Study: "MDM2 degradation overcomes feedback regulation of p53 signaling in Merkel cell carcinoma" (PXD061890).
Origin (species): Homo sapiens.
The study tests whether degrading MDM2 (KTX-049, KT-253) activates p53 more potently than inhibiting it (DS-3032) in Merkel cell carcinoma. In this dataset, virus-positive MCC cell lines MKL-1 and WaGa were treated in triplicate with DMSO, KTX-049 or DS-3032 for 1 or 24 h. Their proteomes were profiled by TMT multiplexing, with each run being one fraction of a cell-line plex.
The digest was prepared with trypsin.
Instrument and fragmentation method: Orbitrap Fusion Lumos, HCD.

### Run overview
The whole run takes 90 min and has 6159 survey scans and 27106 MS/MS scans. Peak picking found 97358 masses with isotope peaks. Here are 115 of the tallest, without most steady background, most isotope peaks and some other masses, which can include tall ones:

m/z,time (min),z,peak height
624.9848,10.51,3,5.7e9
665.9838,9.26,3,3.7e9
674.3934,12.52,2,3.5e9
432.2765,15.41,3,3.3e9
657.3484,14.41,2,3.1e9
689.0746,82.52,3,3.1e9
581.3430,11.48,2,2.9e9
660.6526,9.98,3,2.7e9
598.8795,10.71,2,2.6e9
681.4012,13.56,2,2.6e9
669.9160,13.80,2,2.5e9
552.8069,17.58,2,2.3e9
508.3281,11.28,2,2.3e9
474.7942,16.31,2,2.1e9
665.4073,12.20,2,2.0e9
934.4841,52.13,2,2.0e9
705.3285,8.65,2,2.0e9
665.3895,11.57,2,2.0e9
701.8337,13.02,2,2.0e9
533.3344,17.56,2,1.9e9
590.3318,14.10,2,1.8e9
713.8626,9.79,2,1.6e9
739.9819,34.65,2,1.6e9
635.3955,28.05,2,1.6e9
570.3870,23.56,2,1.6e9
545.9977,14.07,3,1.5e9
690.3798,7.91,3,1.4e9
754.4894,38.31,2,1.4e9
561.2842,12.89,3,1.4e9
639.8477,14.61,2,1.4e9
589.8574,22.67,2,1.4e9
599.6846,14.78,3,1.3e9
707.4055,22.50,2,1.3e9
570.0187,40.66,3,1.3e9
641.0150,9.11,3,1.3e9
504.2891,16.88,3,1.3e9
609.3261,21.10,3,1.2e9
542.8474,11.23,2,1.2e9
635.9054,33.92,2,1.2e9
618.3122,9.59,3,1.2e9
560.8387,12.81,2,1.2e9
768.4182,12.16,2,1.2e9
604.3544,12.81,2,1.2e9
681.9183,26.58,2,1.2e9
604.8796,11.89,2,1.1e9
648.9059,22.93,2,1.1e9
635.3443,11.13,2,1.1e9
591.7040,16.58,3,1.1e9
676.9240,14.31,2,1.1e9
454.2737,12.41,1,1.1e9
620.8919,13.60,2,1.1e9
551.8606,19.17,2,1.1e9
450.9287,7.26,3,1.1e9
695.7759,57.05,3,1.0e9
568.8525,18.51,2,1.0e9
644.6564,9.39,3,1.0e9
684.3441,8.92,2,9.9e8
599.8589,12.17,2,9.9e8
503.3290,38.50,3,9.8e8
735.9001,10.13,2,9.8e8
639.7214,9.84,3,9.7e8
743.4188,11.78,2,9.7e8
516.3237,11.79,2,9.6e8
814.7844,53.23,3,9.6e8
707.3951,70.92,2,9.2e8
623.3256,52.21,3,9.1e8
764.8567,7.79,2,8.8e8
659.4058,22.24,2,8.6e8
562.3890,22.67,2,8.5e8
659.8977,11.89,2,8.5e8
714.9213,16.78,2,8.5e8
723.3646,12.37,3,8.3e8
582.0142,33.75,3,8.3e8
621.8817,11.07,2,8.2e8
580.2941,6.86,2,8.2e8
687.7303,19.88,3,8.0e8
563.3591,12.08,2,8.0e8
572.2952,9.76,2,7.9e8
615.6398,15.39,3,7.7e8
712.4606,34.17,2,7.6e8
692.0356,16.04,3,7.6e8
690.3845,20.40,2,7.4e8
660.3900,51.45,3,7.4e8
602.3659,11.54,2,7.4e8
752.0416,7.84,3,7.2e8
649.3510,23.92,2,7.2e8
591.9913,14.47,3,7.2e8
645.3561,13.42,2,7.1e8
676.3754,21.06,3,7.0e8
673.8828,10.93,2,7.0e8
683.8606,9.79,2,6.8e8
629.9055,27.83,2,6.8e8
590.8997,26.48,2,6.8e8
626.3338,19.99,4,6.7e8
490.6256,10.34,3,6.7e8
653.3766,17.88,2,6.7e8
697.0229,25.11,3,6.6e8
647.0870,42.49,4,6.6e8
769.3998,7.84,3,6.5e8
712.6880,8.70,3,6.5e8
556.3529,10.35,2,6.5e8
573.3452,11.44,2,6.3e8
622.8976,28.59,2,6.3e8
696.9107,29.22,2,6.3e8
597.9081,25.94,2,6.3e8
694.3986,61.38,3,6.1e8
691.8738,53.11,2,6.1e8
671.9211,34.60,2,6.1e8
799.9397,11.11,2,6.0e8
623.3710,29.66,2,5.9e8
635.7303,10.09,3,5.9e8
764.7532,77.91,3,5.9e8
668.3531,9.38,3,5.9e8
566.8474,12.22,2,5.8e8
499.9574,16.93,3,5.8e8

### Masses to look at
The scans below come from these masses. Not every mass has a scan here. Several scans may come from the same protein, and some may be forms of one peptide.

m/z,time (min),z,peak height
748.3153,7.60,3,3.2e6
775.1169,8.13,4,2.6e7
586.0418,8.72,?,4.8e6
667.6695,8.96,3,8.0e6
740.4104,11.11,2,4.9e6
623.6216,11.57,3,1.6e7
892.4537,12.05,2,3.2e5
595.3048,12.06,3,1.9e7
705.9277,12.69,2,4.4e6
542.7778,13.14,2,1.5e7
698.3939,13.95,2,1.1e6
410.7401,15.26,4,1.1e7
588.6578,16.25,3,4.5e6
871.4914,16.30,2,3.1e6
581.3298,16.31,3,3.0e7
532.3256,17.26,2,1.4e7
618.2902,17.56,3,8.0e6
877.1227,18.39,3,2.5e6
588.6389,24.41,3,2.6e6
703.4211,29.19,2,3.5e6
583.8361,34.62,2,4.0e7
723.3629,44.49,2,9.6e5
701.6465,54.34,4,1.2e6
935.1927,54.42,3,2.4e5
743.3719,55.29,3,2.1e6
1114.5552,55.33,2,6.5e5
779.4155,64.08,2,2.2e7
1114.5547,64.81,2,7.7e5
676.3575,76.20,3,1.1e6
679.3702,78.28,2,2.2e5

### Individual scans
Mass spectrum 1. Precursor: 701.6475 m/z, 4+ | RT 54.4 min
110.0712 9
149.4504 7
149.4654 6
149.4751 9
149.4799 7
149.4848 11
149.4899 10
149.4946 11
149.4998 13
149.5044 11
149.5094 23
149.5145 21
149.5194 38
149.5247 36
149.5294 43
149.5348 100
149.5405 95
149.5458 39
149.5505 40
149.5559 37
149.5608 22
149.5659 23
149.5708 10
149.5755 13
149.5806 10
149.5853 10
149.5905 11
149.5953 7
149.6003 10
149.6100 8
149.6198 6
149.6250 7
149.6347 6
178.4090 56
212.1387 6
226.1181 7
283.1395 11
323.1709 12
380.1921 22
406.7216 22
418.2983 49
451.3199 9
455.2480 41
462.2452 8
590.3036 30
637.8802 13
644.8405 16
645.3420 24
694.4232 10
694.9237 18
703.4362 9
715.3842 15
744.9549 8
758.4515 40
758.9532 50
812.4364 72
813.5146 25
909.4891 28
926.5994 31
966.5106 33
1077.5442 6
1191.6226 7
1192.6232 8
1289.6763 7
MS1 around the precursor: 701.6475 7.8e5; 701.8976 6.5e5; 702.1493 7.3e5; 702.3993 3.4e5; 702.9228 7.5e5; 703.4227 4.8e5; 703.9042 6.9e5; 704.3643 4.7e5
Leading candidate: (+304.21)-LPGQLLPGHGLQPPQGPPGGQAGGLR 90%
From: Histone-lysine N-methyltransferase 2D (KMT2D, O14686)
Annotation: 715.3842 y8; 812.4364 y9 +P; 406.7216 y9^2; 909.4891 y10 +P; 455.2480 y10^2; 966.5106 y11 +G; 1191.6226 y13 +PQ; 644.8405 y14^2 +P; 418.2983 b1 +(+304.21)-L; 813.5146 b5; 926.5994 b6 +L; 637.8802 b10^2; 694.4232 b11^2 +L; 758.4515 b12^2 +Q; 1077.5442 y12-17; 283.1395 int. PGQ; 323.1709 int. QPP; 380.1921 int. PPQG; 462.2452 int. PGHGL; 590.3036 int. PGHGLQ; 110.0712 immonium H; 645.3420 y14^2 13C; 758.9532 b12^2 13C; 1192.6232 y13 13C

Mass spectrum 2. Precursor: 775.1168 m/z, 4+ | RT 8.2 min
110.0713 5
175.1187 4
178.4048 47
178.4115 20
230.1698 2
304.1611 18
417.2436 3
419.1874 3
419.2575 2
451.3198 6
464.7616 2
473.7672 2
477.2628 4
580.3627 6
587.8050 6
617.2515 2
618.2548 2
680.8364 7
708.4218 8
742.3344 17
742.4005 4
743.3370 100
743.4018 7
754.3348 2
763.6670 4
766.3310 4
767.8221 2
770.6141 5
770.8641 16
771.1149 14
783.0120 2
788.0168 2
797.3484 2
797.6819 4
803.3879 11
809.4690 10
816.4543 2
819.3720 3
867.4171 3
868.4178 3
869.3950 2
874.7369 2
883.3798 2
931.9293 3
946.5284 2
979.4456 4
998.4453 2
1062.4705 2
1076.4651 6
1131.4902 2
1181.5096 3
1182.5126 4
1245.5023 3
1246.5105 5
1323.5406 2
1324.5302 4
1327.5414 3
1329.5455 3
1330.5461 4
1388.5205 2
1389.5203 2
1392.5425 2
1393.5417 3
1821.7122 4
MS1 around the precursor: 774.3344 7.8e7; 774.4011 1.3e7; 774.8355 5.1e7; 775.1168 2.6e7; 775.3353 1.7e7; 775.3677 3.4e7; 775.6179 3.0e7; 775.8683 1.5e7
Leading candidate: (+304.21)-GDLSRPEDADTSGPC(+57.02)C(+57.02)EHTQEK(+304.21) 99%
From: Tether containing UBX domain for GLUT4 (ASPSCR1, Q9BZE9)
Annotation: 451.3198 y1 +K(+304.21); 580.3627 y2 +E; 708.4218 y3 +Q; 809.4690 y4 +T; 946.5284 y5 +H; 473.7672 y5^2; 869.3950 y12^2; 477.2628 b2 +(+304.21)-GD; 417.2436 b5^2 +LSR; 587.8050 b8^2 +PED; 680.8364 b10^2 +AD; 803.3879 b13^2 +TSG; 931.9293 b15^2 +PC(+57.02); 1076.4651 b17^2 +C(+57.02)E; 763.6670 b18^3 +H; 797.3484 b19^3 +T; 464.7616 y5-18^2; 816.4543 b5-17; 770.6141 p-18^4; 770.8641 p-17^4; 110.0713 immonium H; 771.1149 p-17^4 13C; 797.6819 b19^3 13C

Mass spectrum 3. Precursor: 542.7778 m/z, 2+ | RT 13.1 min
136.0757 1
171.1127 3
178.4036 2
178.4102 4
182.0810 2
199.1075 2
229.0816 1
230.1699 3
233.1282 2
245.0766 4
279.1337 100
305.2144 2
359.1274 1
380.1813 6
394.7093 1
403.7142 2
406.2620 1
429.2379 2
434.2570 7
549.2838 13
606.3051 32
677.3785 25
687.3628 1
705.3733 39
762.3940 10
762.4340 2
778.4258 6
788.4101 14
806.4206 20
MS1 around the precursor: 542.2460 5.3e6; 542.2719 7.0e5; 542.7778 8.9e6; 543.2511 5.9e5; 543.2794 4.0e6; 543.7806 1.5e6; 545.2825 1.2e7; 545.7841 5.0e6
Leading candidate: (+304.21)-EDGVTPY 99%
From: Translationally-controlled tumor protein (TPT1, P13693)
Annotation: 182.0810 y1 +Y; 279.1337 y2 +P; 380.1813 y3 +T; 434.2570 b1 +(+304.21)-E; 549.2838 b2 +D; 606.3051 b3 +G; 705.3733 b4 +V; 806.4206 b5 +T; 687.3628 b4-18; 788.4101 b5-18; 406.2620 a1; 677.3785 a4; 778.4258 a5; 171.1127 int. TP-28; 199.1075 int. TP; 136.0757 immonium Y; 305.2144 whole tag

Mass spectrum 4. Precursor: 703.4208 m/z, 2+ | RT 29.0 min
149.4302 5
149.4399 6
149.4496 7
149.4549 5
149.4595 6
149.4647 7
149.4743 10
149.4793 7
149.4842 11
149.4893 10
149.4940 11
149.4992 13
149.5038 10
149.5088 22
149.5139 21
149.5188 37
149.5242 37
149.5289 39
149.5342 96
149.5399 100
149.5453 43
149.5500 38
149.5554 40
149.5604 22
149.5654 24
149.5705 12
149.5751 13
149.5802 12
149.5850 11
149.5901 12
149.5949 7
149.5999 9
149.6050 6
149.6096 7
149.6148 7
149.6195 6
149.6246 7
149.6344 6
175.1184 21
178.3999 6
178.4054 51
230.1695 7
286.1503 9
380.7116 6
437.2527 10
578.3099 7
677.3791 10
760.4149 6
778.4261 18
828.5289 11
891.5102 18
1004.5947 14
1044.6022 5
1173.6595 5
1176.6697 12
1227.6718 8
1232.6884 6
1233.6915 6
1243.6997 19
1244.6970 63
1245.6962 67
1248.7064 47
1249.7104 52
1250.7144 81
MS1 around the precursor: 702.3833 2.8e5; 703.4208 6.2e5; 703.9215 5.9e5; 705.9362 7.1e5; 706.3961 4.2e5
Leading candidate: (+304.21)-GSEVTLLVQR 90%
From: Membrane-associated guanylate kinase, WW and PDZ domain-containing protein 1 (MAGI1, Q96QZ7)
Annotation: 175.1184 y1 +R; 828.5289 y7; 1044.6022 y9 +SE; 578.3099 b3 +(+304.21)-GSE; 677.3791 b4 +V; 778.4261 b5 +T; 891.5102 b6 +L; 1004.5947 b7 +L; 286.1503 y2-17; 760.4149 b5-18

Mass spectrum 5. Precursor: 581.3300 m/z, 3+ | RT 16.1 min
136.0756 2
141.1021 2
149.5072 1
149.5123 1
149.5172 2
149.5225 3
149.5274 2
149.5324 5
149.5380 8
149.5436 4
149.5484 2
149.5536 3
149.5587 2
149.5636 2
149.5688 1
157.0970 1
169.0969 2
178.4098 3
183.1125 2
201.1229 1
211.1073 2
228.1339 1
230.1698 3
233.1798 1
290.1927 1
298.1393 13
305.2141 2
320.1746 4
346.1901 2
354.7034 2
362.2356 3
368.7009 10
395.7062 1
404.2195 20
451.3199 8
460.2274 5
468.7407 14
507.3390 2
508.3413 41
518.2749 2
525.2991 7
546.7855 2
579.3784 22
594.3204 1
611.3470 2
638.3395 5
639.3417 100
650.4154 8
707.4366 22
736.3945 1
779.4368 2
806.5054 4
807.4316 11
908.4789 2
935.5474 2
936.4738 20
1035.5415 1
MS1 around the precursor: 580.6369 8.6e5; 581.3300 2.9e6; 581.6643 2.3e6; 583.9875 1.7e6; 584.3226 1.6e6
Leading candidate: (+304.21)-GYNPAEVGAAGK(+304.21) 99%
From: Translation initiation factor eIF2B subunit epsilon (EIF2B5, Q13144)
Annotation: 451.3199 y1 +K(+304.21); 508.3413 y2 +G; 579.3784 y3 +A; 290.1927 y3^2; 650.4154 y4 +A; 707.4366 y5 +G; 806.5054 y6 +V; 935.5474 y7 +E; 362.2356 b1 +(+304.21)-G; 525.2991 b2 +Y; 639.3417 b3 +N; 736.3945 b4 +P; 807.4316 b5 +A; 936.4738 b6 +E; 1035.5415 b7 +V; 611.3470 a3; 779.4368 a5; 908.4789 a6; 141.1021 int. PA-28; 157.0970 int. VG; 169.0969 int. PA; 228.1339 int. VGA; 298.1393 int. PAE; 136.0756 immonium Y; 305.2141 whole tag

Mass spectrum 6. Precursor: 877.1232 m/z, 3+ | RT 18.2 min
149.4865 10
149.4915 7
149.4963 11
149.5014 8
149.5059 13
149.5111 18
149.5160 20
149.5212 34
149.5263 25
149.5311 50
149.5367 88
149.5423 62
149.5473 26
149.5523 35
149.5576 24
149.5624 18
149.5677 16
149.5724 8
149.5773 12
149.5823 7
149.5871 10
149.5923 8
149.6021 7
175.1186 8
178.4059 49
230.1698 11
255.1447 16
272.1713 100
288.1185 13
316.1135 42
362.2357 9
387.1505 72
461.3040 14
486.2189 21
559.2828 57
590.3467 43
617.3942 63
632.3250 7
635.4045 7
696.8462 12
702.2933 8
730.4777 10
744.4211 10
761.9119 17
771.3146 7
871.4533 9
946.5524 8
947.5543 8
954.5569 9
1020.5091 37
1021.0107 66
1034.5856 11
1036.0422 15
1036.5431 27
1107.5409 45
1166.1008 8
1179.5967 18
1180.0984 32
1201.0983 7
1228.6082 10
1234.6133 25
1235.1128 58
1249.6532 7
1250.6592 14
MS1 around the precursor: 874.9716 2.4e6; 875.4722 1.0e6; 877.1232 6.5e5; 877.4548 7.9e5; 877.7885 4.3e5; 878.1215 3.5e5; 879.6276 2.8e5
Leading candidate: (+304.21)-GVEPGPLGPEERPPPAADASEPR 99%
From: Histone-lysine N-methyltransferase 2D (KMT2D, O14686)
Annotation: 175.1186 y1 +R; 272.1713 y2 +P; 559.2828 y5 +ASE; 1107.5409 y11; 632.3250 y12^2 +R; 696.8462 y13^2 +E; 1020.5091 y20^2; 362.2357 b1 +(+304.21)-G; 461.3040 b2 +V; 590.3467 b3 +E; 744.4211 b5 +PG; 954.5569 b7 +PL; 761.9119 b12^2; 1036.0422 b18^2; 1179.5967 b21^2 +ASE; 255.1447 y2-17; 871.4533 p-17^3; 288.1185 int. ASE; 1021.0107 y20^2 13C; 1036.5431 b18^2 13C; 1180.0984 b21^2 13C

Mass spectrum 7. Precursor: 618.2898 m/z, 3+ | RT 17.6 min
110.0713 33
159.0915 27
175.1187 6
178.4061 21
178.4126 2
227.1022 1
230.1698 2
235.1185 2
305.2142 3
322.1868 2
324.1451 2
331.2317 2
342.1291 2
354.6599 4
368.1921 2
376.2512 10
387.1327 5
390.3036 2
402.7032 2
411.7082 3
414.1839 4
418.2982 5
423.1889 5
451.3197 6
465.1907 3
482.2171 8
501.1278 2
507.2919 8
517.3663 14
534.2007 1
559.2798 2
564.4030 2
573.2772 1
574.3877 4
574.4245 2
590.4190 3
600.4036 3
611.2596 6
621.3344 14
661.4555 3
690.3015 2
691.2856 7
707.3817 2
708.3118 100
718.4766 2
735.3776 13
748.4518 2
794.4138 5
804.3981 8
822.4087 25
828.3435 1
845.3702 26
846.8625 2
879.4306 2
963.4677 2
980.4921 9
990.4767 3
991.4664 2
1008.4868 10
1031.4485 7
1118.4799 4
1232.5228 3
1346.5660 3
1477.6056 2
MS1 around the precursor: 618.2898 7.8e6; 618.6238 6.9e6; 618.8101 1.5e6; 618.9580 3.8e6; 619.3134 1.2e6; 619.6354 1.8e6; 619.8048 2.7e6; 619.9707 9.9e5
Leading candidate: (+304.21)-AMNNSWHPEC(+57.02)FR 99%
From: LIM and senescent cell antigen-like-containing domain protein 1 (LIMS1, P48059) (or a close relative)
Annotation: 175.1187 y1 +R; 322.1868 y2 +F; 482.2171 y3 +C(+57.02); 611.2596 y4 +E; 708.3118 y5 +P; 354.6599 y5^2; 845.3702 y6 +H; 423.1889 y6^2; 1031.4485 y7 +W; 1118.4799 y8 +S; 1232.5228 y9 +N; 1346.5660 y10 +N; 1477.6056 y11 +M; 376.2512 b1 +(+304.21)-A; 507.2919 b2 +M; 621.3344 b3 +N; 735.3776 b4 +N; 822.4087 b5 +S; 1008.4868 b6 +W; 573.2772 b7^2 +H; 465.1907 y3-17; 690.3015 y5-18; 691.2856 y5-17; 828.3435 y6-17; 414.1839 y6-18^2; 804.3981 b5-18; 990.4767 b6-18; 991.4664 b6-17; 707.3817 a4; 794.4138 a5; 980.4921 a6; 227.1022 int. PE; 235.1185 int. HP; 324.1451 int. WH; 387.1327 int. PEC(+57.02); 534.2007 int. PEC(+57.02)F; 110.0713 immonium H; 159.0915 immonium W; 305.2142 whole tag

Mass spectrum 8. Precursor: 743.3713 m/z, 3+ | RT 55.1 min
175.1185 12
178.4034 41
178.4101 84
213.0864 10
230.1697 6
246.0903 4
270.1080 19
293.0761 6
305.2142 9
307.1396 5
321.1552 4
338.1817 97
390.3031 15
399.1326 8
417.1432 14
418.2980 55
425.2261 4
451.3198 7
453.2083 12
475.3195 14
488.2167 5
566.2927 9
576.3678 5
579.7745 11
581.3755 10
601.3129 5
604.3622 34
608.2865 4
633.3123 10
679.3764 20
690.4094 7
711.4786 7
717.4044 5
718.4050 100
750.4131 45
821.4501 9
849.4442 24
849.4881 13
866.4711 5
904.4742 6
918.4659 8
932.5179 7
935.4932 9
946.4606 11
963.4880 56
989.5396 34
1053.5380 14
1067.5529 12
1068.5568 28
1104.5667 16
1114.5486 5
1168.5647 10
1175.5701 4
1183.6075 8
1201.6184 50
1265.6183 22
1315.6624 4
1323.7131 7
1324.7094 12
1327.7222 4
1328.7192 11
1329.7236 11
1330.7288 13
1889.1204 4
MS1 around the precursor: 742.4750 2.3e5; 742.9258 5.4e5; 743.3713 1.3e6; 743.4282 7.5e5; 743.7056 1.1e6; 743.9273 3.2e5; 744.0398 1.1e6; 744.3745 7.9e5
Leading candidate: (+304.21)-IGENMNPDGM(+15.99)VALLDYR 99%
From: Translationally-controlled tumor protein (TPT1, P13693)
Annotation: 175.1185 y1 +R; 338.1817 y2 +Y; 453.2083 y3 +D; 566.2927 y4 +L; 679.3764 y5 +L; 750.4131 y6 +A; 849.4881 y7 +V; 1053.5380 y9 +GM(+15.99); 1168.5647 y10 +D; 1265.6183 y11 +P; 633.3123 y11^2; 418.2980 b1 +(+304.21)-I; 475.3195 b2 +G; 604.3622 b3 +E; 718.4050 b4 +N; 849.4442 b5 +M; 963.4880 b6 +N; 1175.5701 b8 +PD; 321.1552 y2-17; 932.5179 y8-64; 989.5396 y9-64; 1104.5667 y10-64; 1201.6184 y11-64; 601.3129 y11-64^2; 1315.6624 y12-64; 946.4606 b6-17; 390.3031 a1; 576.3678 a3; 690.4094 a4; 821.4501 a5; 935.4932 a6; 1114.5486 p^2; 213.0864 int. PD; 246.0903 int. NM; 270.1080 int. PDG; 417.1432 int. PDGM(+15.99); 305.2142 whole tag

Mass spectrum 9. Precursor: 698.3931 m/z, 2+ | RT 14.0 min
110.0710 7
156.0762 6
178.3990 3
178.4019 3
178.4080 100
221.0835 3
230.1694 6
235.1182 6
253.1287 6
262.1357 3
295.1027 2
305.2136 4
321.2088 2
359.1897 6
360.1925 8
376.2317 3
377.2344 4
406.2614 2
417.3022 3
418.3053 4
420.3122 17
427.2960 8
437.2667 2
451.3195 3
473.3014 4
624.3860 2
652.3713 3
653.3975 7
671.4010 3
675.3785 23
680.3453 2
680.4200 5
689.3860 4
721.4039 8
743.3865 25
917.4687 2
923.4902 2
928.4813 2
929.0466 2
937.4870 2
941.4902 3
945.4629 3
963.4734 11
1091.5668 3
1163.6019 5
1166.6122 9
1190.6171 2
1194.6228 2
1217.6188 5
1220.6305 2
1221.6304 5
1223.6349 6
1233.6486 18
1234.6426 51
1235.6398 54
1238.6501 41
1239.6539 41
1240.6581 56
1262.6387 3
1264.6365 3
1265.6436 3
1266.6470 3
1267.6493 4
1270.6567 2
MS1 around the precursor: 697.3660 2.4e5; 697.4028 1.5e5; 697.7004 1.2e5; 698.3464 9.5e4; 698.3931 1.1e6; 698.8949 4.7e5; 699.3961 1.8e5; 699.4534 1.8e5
Leading candidate: no peptide assigned

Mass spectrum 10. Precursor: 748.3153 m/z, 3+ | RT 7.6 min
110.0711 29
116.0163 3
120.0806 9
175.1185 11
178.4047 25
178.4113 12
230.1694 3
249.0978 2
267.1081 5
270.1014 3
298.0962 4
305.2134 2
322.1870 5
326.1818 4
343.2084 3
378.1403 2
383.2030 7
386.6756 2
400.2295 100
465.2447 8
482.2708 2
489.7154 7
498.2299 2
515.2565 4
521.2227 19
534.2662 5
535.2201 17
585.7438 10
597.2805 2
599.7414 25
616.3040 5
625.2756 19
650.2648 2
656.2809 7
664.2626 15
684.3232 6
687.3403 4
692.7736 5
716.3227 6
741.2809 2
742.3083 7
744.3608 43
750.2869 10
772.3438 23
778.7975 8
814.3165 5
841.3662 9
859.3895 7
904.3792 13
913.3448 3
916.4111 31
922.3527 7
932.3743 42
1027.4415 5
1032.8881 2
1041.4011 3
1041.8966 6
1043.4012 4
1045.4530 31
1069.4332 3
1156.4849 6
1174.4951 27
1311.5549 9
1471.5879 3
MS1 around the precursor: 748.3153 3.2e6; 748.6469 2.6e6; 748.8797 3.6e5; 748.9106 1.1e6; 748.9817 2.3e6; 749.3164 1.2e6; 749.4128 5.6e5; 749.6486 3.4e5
Leading candidate: (+304.21)-C(+57.02)C(+57.02)FC(+57.02)HEEGDGATDGPAR 99%
From: Histone-lysine N-methyltransferase 2D (KMT2D, O14686)
Annotation: 175.1185 y1 +R; 343.2084 y3 +PA; 400.2295 y4 +G; 515.2565 y5 +D; 616.3040 y6 +T; 687.3403 y7 +A; 744.3608 y8 +G; 859.3895 y9 +D; 916.4111 y10 +G; 1045.4530 y11 +E; 1174.4951 y12 +E; 1311.5549 y13 +H; 656.2809 y13^2; 1471.5879 y14 +C(+57.02); 465.2447 b1 +(+304.21)-C(+57.02); 625.2756 b2 +C(+57.02); 772.3438 b3 +F; 932.3743 b4 +C(+57.02); 1069.4332 b5 +H; 535.2201 b5^2; 599.7414 b6^2 +E; 664.2626 b7^2 +E; 692.7736 b8^2 +G; 750.2869 b9^2 +D; 778.7975 b10^2 +G; 814.3165 b11^2 +A; 922.3527 b13^2 +TD; 326.1818 y3-17; 383.2030 y4-17; 498.2299 y5-17; 1027.4415 y11-18; 1156.4849 y12-18; 741.2809 b9-18^2; 913.3448 b13-18^2; 597.2805 a2; 904.3792 a4; 742.3083 p-18^3; 249.0978 int. HE-18; 267.1081 int. HE; 270.1014 int. C(+57.02)H-28; 298.0962 int. C(+57.02)H; 110.0711 immonium H; 120.0806 immonium F; 305.2134 whole tag

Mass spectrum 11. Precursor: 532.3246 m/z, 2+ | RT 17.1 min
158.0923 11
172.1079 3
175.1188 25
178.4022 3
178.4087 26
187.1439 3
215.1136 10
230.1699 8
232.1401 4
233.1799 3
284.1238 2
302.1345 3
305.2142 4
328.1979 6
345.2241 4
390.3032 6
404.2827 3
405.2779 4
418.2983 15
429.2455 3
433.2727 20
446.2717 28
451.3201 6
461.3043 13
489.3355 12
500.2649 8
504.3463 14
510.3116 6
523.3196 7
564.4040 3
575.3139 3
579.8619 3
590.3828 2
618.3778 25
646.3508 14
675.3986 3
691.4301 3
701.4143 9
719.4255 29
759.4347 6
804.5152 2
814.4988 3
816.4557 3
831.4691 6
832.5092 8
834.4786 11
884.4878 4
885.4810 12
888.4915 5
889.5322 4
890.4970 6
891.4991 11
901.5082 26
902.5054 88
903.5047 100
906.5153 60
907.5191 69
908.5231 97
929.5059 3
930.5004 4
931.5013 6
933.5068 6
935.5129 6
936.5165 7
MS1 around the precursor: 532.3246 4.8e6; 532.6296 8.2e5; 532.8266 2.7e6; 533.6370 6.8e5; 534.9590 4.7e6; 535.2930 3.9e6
Leading candidate: (+304.21)-LAETLGR 99%
From: LIM and senescent cell antigen-like-containing domain protein 1 (LIMS1, P48059)
Annotation: 175.1188 y1 +R; 232.1401 y2 +G; 345.2241 y3 +L; 446.2717 y4 +T; 575.3139 y5 +E; 646.3508 y6 +A; 418.2983 b1 +(+304.21)-L; 489.3355 b2 +A; 618.3778 b3 +E; 719.4255 b4 +T; 832.5092 b5 +L; 889.5322 b6 +G; 158.0923 y1-17; 215.1136 y2-17; 328.1979 y3-17; 429.2455 y4-17; 701.4143 b4-18; 814.4988 b5-18; 390.3032 a1; 590.3828 a3; 691.4301 a4; 804.5152 a5; 523.3196 p-18^2; 284.1238 int. AET-18; 302.1345 int. AET; 305.2142 whole tag

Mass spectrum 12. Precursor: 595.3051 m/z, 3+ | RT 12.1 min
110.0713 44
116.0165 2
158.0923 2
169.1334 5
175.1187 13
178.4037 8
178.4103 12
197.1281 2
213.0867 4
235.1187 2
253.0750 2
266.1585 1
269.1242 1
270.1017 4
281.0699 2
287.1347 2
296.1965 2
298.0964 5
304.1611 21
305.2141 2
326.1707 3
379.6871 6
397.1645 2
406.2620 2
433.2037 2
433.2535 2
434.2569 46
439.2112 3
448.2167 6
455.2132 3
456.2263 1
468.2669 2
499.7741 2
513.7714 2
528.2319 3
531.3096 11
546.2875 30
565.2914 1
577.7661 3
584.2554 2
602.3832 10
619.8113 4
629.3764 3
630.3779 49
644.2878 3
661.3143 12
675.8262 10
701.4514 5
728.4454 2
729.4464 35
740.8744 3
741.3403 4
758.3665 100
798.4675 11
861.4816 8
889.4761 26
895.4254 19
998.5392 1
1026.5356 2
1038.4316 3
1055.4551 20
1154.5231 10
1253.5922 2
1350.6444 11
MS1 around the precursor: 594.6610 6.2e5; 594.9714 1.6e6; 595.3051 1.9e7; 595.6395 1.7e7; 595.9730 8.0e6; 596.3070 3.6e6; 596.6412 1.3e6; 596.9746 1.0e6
Leading candidate: (+304.21)-EPVVC(+57.02)HPDLEER 99%
From: Tether containing UBX domain for GLUT4 (ASPSCR1, Q9BZE9)
Annotation: 175.1187 y1 +R; 304.1611 y2 +E; 433.2037 y3 +E; 546.2875 y4 +L; 661.3143 y5 +D; 758.3665 y6 +P; 379.6871 y6^2; 895.4254 y7 +H; 448.2167 y7^2; 1055.4551 y8 +C(+57.02); 528.2319 y8^2; 1154.5231 y9 +V; 577.7661 y9^2; 1253.5922 y10 +V; 1350.6444 y11 +P; 675.8262 y11^2; 434.2569 b1 +(+304.21)-E; 531.3096 b2 +P; 630.3779 b3 +V; 729.4464 b4 +V; 889.4761 b5 +C(+57.02); 1026.5356 b6 +H; 513.7714 b6^2; 619.8113 b8^2 +PD; 740.8744 b10^2 +LE; 158.0923 y1-17; 287.1347 y2-17; 644.2878 y5-17; 741.3403 y6-17; 439.2112 y7-18^2; 1038.4316 y8-17; 406.2620 a1; 602.3832 a3; 701.4514 a4; 861.4816 a5; 998.5392 a6; 169.1334 int. PV-28; 197.1281 int. PV; 213.0867 int. PD; 235.1187 int. HP; 270.1017 int. C(+57.02)H-28; 296.1965 int. PVV; 298.0964 int. C(+57.02)H; 326.1707 int. PDL; 397.1645 int. VC(+57.02)H; 455.2132 int. PDLE; 456.2263 int. PVVC(+57.02); 584.2554 int. PDLEE; 110.0713 immonium H; 305.2141 whole tag

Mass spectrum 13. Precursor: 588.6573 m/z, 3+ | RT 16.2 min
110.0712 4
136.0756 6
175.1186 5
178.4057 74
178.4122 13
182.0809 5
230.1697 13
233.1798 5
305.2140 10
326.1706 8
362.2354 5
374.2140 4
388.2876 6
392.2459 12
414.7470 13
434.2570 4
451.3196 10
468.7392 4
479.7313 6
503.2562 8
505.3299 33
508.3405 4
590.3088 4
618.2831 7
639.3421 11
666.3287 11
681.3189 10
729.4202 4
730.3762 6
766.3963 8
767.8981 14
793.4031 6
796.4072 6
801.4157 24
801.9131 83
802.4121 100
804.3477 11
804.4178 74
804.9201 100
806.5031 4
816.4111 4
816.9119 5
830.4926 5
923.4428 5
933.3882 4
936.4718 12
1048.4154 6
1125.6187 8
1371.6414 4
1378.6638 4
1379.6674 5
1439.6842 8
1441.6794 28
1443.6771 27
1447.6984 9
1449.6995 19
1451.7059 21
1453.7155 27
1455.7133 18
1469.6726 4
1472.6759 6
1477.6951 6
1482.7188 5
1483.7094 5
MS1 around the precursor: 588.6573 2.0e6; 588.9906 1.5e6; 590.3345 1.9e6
Leading candidate: unassigned

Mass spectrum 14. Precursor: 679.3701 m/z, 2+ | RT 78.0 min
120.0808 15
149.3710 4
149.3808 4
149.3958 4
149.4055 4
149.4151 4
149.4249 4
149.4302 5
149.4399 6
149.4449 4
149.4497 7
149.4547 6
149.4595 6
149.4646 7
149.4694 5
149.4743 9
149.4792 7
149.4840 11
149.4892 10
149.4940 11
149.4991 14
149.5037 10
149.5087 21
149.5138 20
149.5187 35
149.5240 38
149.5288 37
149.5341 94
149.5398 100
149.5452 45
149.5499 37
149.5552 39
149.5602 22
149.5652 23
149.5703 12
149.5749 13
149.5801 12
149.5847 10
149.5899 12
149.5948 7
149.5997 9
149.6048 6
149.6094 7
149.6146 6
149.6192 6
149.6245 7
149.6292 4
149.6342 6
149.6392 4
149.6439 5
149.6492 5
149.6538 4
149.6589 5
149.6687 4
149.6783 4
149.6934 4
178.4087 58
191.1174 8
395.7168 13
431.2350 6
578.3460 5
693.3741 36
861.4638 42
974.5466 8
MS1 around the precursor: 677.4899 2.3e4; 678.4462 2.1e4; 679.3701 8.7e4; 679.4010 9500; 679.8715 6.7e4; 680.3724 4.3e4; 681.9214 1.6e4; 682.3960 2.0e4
Leading candidate: (+304.21)-SSVDPAIFAF 90%
From: von Willebrand factor A domain-containing protein 5A (VWA5A, O00534)
Annotation: 578.3460 b3 +(+304.21)-SSV; 693.3741 b4 +D; 861.4638 b6 +PA; 974.5466 b7 +I; 120.0808 immonium F

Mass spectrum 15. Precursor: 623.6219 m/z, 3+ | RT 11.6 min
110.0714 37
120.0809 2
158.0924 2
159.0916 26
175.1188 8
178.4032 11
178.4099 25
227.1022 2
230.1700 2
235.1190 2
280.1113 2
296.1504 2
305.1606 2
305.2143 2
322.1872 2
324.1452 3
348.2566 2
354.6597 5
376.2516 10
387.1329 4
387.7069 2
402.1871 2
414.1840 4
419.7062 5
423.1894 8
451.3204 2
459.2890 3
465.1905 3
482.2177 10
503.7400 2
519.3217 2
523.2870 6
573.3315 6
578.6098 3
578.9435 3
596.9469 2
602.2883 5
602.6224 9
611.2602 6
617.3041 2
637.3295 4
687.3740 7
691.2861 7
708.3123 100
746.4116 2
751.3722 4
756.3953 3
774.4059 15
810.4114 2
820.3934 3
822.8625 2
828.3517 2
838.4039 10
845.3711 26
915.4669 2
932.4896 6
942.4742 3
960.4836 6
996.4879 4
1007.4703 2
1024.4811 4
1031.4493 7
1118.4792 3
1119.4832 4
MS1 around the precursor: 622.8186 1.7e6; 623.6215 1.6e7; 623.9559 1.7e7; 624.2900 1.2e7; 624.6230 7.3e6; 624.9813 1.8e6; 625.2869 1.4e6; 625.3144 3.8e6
Relative to scan 7, this peptide measures about 16.00 Da heavier. Shared peaks include scan 7's y3, y4, y5, y5^2, y6, y6^2, y7 and y8. Shifted by that mass: scan 7's b2 to 523.2870, b3 to 637.3295, b4 to 751.3722, b5 to 838.4039, b6 to 1024.4811.
Leading candidate: (+304.21)-AM(+15.99)NNSWHPEC(+57.02)FR 99%
From: LIM and senescent cell antigen-like-containing domain protein 1 (LIMS1, P48059) (or a close relative)
Annotation: 175.1188 y1 +R; 322.1872 y2 +F; 482.2177 y3 +C(+57.02); 611.2602 y4 +E; 708.3123 y5 +P; 354.6597 y5^2; 845.3711 y6 +H; 423.1894 y6^2; 1031.4493 y7 +W; 1118.4792 y8 +S; 376.2516 b1 +(+304.21)-A; 523.2870 b2 +M(+15.99); 637.3295 b3 +N; 751.3722 b4 +N; 838.4039 b5 +S; 1024.4811 b6 +W; 158.0924 y1-17; 305.1606 y2-17; 465.1905 y3-17; 691.2861 y5-17; 828.3517 y6-17; 414.1840 y6-18^2; 459.2890 b2-64; 573.3315 b3-64; 687.3740 b4-64; 774.4059 b5-64; 820.3934 b5-18; 960.4836 b6-64; 348.2566 a1; 810.4114 a5; 996.4879 a6; 602.2883 p-64^3; 227.1022 int. PE; 235.1190 int. HP; 296.1504 int. WH-28; 324.1452 int. WH; 387.1329 int. PEC(+57.02); 110.0714 immonium H; 120.0809 immonium F; 159.0916 immonium W; 305.2143 whole tag; 602.6224 p-64^3 13C; 1119.4832 y8 13C

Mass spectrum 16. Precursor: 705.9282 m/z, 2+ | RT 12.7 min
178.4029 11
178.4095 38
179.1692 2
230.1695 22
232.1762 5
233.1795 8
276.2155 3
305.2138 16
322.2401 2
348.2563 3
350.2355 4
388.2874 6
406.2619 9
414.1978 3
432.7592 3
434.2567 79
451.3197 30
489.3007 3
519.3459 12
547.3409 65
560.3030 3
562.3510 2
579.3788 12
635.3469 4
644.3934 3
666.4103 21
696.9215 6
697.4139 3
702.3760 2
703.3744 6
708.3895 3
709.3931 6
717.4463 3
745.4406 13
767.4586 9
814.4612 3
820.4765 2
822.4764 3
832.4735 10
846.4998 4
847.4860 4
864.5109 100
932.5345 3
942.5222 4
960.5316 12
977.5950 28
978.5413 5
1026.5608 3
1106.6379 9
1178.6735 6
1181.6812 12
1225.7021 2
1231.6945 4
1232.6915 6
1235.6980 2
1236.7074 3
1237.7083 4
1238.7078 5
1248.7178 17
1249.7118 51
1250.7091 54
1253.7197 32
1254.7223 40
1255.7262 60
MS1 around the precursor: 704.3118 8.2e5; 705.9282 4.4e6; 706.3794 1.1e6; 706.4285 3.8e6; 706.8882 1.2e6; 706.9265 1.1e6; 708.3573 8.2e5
Leading candidate: (+304.21)-ELPTSQK(+304.21) 99%
From: Histone-lysine N-methyltransferase 2D (KMT2D, O14686)
Annotation: 451.3197 y1 +K(+304.21); 579.3788 y2 +Q; 666.4103 y3 +S; 767.4586 y4 +T; 864.5109 y5 +P; 432.7592 y5^2; 977.5950 y6 +L; 489.3007 y6^2; 434.2567 b1 +(+304.21)-E; 547.3409 b2 +L; 644.3934 b3 +P; 745.4406 b4 +T; 832.4735 b5 +S; 960.5316 b6 +Q; 562.3510 y2-17; 846.4998 y5-18; 847.4860 y5-17; 814.4612 b5-18; 942.5222 b6-18; 406.2619 a1; 519.3459 a2; 717.4463 a4; 932.5345 a6; 696.9215 p-18^2; 697.4139 p-17^2; 414.1978 int. PTSQ; 305.2138 whole tag

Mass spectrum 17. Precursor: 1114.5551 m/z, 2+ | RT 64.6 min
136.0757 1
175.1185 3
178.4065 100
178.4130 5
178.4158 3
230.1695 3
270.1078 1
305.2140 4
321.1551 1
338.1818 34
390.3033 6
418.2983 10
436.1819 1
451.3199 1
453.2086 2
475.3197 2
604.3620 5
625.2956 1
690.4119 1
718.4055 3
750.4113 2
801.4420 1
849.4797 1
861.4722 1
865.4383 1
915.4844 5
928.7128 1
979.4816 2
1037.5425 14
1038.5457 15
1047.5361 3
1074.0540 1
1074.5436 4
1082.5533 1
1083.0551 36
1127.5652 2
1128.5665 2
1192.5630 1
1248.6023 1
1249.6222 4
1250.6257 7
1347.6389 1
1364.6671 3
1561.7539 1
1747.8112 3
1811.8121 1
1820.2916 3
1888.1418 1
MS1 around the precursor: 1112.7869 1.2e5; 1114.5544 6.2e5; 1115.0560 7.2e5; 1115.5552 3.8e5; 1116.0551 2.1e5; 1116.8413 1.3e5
Same neutral mass as scan 8, at another charge, but 9 min later. A modification may sit on another residue here, which would move the fragments between the two sites. Shared peaks include that scan's b2, b3, b4, y1, y2, y3, y6 and y7.
Leading candidate: (+304.21)-IGENM(+15.99)NPDGMVALLDYR 99%
From: Translationally-controlled tumor protein (TPT1, P13693)
Annotation: 175.1185 y1 +R; 338.1818 y2 +Y; 453.2086 y3 +D; 750.4113 y6 +ALL; 849.4797 y7 +V; 1037.5425 y9 +GM; 1249.6222 y11 +PD; 418.2983 b1 +(+304.21)-I; 475.3197 b2 +G; 604.3620 b3 +E; 718.4055 b4 +N; 865.4383 b5 +M(+15.99); 979.4816 b6 +N; 321.1551 y2-17; 436.1819 y3-17; 801.4420 b5-64; 915.4844 b6-64; 1127.5652 b8-64; 390.3033 a1; 690.4119 a4; 1082.5533 p-64^2; 270.1078 int. PDG; 136.0757 immonium Y; 305.2140 whole tag; 1038.5457 y9 13C; 1128.5665 b8-64 13C

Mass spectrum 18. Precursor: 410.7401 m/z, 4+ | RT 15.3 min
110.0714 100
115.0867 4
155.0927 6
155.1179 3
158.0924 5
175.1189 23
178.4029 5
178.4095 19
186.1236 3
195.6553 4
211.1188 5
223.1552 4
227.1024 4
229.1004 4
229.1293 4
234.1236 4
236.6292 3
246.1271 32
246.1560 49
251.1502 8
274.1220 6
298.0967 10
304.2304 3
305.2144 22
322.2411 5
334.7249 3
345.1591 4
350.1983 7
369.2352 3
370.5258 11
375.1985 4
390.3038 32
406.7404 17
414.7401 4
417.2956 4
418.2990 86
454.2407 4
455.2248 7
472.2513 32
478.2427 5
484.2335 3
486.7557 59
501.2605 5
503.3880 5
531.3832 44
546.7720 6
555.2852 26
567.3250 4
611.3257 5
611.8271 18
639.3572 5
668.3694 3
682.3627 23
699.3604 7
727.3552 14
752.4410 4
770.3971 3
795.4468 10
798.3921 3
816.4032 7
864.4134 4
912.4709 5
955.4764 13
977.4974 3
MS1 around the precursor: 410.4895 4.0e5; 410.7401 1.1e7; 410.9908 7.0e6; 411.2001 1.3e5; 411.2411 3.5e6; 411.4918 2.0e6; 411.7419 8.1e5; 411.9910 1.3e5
Leading candidate: (+304.21)-ILHC(+57.02)LARPEAR 99%
From: TELO2-interacting protein 2 (TTI2, Q6NXR4)
Annotation: 175.1189 y1 +R; 246.1560 y2 +A; 375.1985 y3 +E; 472.2513 y4 +P; 236.6292 y4^2; 350.1983 y6^2 +AR; 406.7404 y7^2 +L; 486.7557 y8^2 +C(+57.02); 555.2852 y9^2 +H; 370.5258 y9^3; 611.8271 y10^2 +L; 418.2990 b1 +(+304.21)-I; 531.3832 b2 +L; 334.7249 b3^2 +H; 414.7401 b4^2 +C(+57.02); 158.0924 y1-17; 229.1293 y2-17; 454.2407 y4-18; 455.2248 y4-17; 611.3257 y5-17; 682.3627 y6-17; 795.4468 y7-17; 955.4764 y8-17; 478.2427 y8-17^2; 546.7720 y9-17^2; 390.3038 a1; 503.3880 a2; 223.1552 int. LH-28; 227.1024 int. PE; 246.1271 int. C(+57.02)L-28; 251.1502 int. LH; 274.1220 int. C(+57.02)L; 298.0967 int. HC(+57.02); 345.1591 int. C(+57.02)LA; 501.2605 int. C(+57.02)LAR; 110.0714 immonium H; 305.2144 whole tag

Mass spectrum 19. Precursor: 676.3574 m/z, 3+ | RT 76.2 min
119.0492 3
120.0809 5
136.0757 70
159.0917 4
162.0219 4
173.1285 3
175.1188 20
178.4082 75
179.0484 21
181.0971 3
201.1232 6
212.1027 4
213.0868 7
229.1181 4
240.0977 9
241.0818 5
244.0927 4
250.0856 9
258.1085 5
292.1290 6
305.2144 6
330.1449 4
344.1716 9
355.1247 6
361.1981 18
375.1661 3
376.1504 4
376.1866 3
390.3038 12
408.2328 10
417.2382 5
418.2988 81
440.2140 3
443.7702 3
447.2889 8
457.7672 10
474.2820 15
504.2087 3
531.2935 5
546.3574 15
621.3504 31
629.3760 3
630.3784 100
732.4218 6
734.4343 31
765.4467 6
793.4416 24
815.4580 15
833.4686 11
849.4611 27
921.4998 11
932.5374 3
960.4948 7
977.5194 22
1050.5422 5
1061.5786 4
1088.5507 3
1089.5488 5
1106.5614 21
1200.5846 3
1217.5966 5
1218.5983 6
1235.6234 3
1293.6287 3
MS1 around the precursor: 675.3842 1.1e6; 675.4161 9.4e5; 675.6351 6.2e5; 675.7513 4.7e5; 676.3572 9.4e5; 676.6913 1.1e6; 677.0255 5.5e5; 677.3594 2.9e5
Leading candidate: (+304.21)-LPDYQEQDIFLWR 50%; (+304.21)-IPDYQEQDIFLWR 50%
From: Membrane-associated guanylate kinase, WW and PDZ domain-containing protein 1 (MAGI1, Q96QZ7)
Annotation, taking the likeliest candidate: 175.1188 y1 +R; 361.1981 y2 +W; 474.2820 y3 +L; 621.3504 y4 +F; 734.4343 y5 +I; 849.4611 y6 +D; 977.5194 y7 +Q; 1106.5614 y8 +E; 418.2988 b1 +(+304.21)-L; 630.3784 b3 +PD; 793.4416 b4 +Y; 921.4998 b5 +Q; 1050.5422 b6 +E; 1293.6287 b8 +QD; 344.1716 y2-17; 960.4948 y7-17; 1088.5507 y8-18; 1217.5966 y9-17; 390.3038 a1; 765.4467 a4; 201.1232 int. DI-28; 213.0868 int. PD; 229.1181 int. DI; 240.0977 int. QE-18; 244.0927 int. QD; 258.1085 int. QE; 292.1290 int. YQ; 376.1504 int. PDY; 376.1866 int. DIF; 504.2087 int. PDYQ; 120.0809 immonium F; 136.0757 immonium Y; 159.0917 immonium W; 305.2144 whole tag; 1218.5983 y9-17 13C
Probably co-isolated: (+304.21)-AAVEGTVEAGATVESTAC(+57.02) (3+, m/z 676.34): 179.0484 y1; 250.0856 y2; 447.2889 b2; 546.3574 b3; 732.4218 b5; 833.4686 b6; 932.5374 b7; 1061.5786 b8

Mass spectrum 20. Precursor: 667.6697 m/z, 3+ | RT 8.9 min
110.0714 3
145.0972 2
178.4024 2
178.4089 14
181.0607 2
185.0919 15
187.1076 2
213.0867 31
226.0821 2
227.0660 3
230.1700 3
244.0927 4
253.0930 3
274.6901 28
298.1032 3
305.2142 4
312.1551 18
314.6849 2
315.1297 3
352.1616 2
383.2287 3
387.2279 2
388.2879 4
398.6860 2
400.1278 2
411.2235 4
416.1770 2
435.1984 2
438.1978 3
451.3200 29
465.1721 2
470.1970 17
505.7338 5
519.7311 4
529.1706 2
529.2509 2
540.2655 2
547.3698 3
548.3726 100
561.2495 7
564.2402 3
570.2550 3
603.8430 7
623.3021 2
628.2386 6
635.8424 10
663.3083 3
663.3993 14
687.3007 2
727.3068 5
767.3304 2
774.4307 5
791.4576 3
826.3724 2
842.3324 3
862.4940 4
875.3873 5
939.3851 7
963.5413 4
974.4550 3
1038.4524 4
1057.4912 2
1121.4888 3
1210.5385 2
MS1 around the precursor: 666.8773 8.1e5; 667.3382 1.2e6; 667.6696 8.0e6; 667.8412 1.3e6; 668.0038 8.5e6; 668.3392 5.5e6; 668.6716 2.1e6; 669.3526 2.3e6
Leading candidate: no reliable match

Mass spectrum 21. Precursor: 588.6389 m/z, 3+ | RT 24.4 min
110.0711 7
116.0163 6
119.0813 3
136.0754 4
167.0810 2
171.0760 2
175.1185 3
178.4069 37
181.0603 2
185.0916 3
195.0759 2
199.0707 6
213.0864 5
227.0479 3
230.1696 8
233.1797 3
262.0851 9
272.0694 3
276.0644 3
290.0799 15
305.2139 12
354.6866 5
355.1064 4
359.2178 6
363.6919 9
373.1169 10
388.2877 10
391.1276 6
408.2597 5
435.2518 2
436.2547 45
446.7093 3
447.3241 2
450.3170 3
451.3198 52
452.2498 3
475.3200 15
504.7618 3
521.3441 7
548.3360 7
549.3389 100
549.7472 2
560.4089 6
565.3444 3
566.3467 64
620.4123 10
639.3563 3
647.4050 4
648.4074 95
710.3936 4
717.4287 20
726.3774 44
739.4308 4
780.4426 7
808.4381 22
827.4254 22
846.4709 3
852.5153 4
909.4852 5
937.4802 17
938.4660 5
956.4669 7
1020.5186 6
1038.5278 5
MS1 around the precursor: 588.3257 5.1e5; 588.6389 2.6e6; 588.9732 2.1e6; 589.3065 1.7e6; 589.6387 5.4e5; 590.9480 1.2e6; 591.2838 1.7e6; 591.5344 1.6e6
Leading candidate: (+304.21)-MLVC(+57.02)ETC(+57.02)DK(+304.21) 99%
From: Histone-lysine N-methyltransferase 2D (KMT2D, O14686)
Annotation: 451.3198 y1 +K(+304.21); 566.3467 y2 +D; 726.3774 y3 +C(+57.02); 363.6919 y3^2; 827.4254 y4 +T; 956.4669 y5 +E; 436.2547 b1 +(+304.21)-M; 549.3389 b2 +L; 648.4074 b3 +V; 808.4381 b4 +C(+57.02); 937.4802 b5 +E; 1038.5278 b6 +T; 548.3360 y2-18; 354.6866 y3-18^2; 549.7472 y6-18^2; 1020.5186 b6-18; 408.2597 a1; 521.3441 a2; 620.4123 a3; 780.4426 a4; 909.4852 a5; 262.0851 int. TC(+57.02); 272.0694 int. C(+57.02)E-18; 276.0644 int. C(+57.02)D; 290.0799 int. C(+57.02)E; 373.1169 int. C(+57.02)ET-18; 391.1276 int. C(+57.02)ET; 305.2139 whole tag

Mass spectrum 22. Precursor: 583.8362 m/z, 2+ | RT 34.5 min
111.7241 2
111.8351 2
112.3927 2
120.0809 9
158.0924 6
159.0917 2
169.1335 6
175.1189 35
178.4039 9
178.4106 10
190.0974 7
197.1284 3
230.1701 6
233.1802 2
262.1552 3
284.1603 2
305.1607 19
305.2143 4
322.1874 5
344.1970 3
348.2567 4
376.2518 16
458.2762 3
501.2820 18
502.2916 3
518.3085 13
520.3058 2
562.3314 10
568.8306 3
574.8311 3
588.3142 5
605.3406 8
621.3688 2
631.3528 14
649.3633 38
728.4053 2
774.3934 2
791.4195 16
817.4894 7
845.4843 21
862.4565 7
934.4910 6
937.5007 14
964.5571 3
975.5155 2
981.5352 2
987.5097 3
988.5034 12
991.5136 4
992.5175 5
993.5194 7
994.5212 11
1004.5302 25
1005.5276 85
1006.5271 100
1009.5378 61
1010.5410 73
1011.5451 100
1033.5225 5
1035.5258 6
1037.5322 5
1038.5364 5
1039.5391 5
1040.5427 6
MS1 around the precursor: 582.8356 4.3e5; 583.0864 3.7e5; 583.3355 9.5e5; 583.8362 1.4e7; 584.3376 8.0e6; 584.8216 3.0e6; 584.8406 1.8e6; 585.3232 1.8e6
Leading candidate: (+304.21)-AWSPVFR 99%
From: Translation initiation factor eIF2B subunit epsilon (EIF2B5, Q13144)
Annotation: 175.1189 y1 +R; 322.1874 y2 +F; 518.3085 y4 +PV; 605.3406 y5 +S; 791.4195 y6 +W; 376.2518 b1 +(+304.21)-A; 562.3314 b2 +W; 649.3633 b3 +S; 845.4843 b5 +PV; 158.0924 y1-17; 305.1607 y2-17; 501.2820 y4-17; 588.3142 y5-17; 774.3934 y6-17; 631.3528 b3-18; 728.4053 b4-18; 348.2567 a1; 621.3688 a3; 817.4894 a5; 574.8311 p-18^2; 284.1603 int. SPV; 344.1970 int. PVF; 120.0809 immonium F; 159.0917 immonium W; 305.2143 whole tag

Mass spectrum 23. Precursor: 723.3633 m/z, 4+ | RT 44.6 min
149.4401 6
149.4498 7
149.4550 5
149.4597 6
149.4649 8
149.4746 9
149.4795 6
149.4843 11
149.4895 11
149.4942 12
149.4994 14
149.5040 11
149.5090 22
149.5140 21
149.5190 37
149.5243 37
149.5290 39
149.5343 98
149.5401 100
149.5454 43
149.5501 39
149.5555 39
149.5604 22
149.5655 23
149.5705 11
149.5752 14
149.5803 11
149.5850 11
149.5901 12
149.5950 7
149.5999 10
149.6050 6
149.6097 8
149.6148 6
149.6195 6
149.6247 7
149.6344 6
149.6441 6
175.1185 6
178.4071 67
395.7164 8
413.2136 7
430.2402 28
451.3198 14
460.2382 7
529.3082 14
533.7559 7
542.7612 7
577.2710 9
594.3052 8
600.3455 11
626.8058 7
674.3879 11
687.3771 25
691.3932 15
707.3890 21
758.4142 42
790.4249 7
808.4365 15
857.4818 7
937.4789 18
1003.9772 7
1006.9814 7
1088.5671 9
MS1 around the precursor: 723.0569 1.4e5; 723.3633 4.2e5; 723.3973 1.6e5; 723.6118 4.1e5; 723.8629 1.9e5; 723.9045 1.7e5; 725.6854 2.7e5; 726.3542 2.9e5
Leading candidate: no reliable match

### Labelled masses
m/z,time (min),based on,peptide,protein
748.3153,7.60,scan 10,(+304.21)-C(+57.02)C(+57.02)FC(+57.02)HEEGDGATDGPAR,KMT2D
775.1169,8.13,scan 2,(+304.21)-GDLSRPEDADTSGPC(+57.02)C(+57.02)EHTQEK(+304.21),ASPSCR1
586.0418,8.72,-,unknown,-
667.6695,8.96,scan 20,unknown,-
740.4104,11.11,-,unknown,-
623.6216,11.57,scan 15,(+304.21)-AM(+15.99)NNSWHPEC(+57.02)FR,LIMS1 (or a close relative)
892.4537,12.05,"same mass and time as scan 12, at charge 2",(+304.21)-EPVVC(+57.02)HPDLEER,ASPSCR1
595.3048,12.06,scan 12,(+304.21)-EPVVC(+57.02)HPDLEER,ASPSCR1
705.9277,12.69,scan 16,(+304.21)-ELPTSQK(+304.21),KMT2D
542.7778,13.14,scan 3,(+304.21)-EDGVTPY,TPT1
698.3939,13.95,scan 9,unknown,-
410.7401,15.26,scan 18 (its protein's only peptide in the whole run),(+304.21)-ILHC(+57.02)LARPEAR,TTI2 (rests on one peptide)
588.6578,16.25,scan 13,unknown,-
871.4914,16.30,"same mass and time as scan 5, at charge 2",(+304.21)-GYNPAEVGAAGK(+304.21),EIF2B5
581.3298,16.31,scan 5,(+304.21)-GYNPAEVGAAGK(+304.21),EIF2B5
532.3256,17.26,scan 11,(+304.21)-LAETLGR,LIMS1
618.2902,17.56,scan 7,(+304.21)-AMNNSWHPEC(+57.02)FR,LIMS1 (or a close relative)
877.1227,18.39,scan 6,(+304.21)-GVEPGPLGPEERPPPAADASEPR,KMT2D
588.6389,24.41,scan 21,(+304.21)-MLVC(+57.02)ETC(+57.02)DK(+304.21),KMT2D
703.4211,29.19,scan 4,(+304.21)-GSEVTLLVQR,MAGI1
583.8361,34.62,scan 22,(+304.21)-AWSPVFR,EIF2B5
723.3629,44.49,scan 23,unknown,-
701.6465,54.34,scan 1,(+304.21)-LPGQLLPGHGLQPPQGPPGGQAGGLR,KMT2D
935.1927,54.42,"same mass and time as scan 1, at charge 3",(+304.21)-LPGQLLPGHGLQPPQGPPGGQAGGLR,KMT2D
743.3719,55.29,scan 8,(+304.21)-IGENMNPDGM(+15.99)VALLDYR,TPT1
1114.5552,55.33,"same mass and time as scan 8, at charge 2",(+304.21)-IGENMNPDGM(+15.99)VALLDYR,TPT1
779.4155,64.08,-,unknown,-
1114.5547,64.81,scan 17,(+304.21)-IGENM(+15.99)NPDGMVALLDYR,TPT1
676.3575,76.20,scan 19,(+304.21)-LPDYQEQDIFLWR (I or L uncertain),MAGI1
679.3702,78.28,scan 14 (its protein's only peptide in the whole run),(+304.21)-SSVDPAIFAF,VWA5A (rests on one peptide)

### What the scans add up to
- Scans 1, 6, 10, 16 and 21: 5 peptides of Histone-lysine N-methyltransferase 2D (KMT2D, O14686). These scans cover residues 288-296, 1816-1822, 3088-3110, 3631-3656 and 5032-5048 of its 5537 residues.
- Scans 2 and 12: 2 peptides of Tether containing UBX domain for GLUT4 (ASPSCR1, Q9BZE9). These scans cover residues 210-231 and 321-332 of its 553 residues.
- Scans 3, 8 and 17: 2 peptides of Translationally-controlled tumor protein (TPT1, P13693). These scans cover residues 136-159 of its 172 residues.
- Scans 4 and 19: 2 peptides of Membrane-associated guanylate kinase, WW and PDZ domain-containing protein 1 (MAGI1, Q96QZ7). These scans cover residues 712-721 and 834-846 of its 1491 residues.
- Scans 5 and 22: 2 peptides of Translation initiation factor eIF2B subunit epsilon (EIF2B5, Q13144). These scans cover residues 482-493 and 627-633 of its 721 residues.
- Scans 7, 11 and 15: 2 peptides of LIM and senescent cell antigen-like-containing domain protein 1 (LIMS1, P48059). These scans cover residues 85-96 and 318-324 of its 325 residues. 1 of the peptides could also come from a close relative.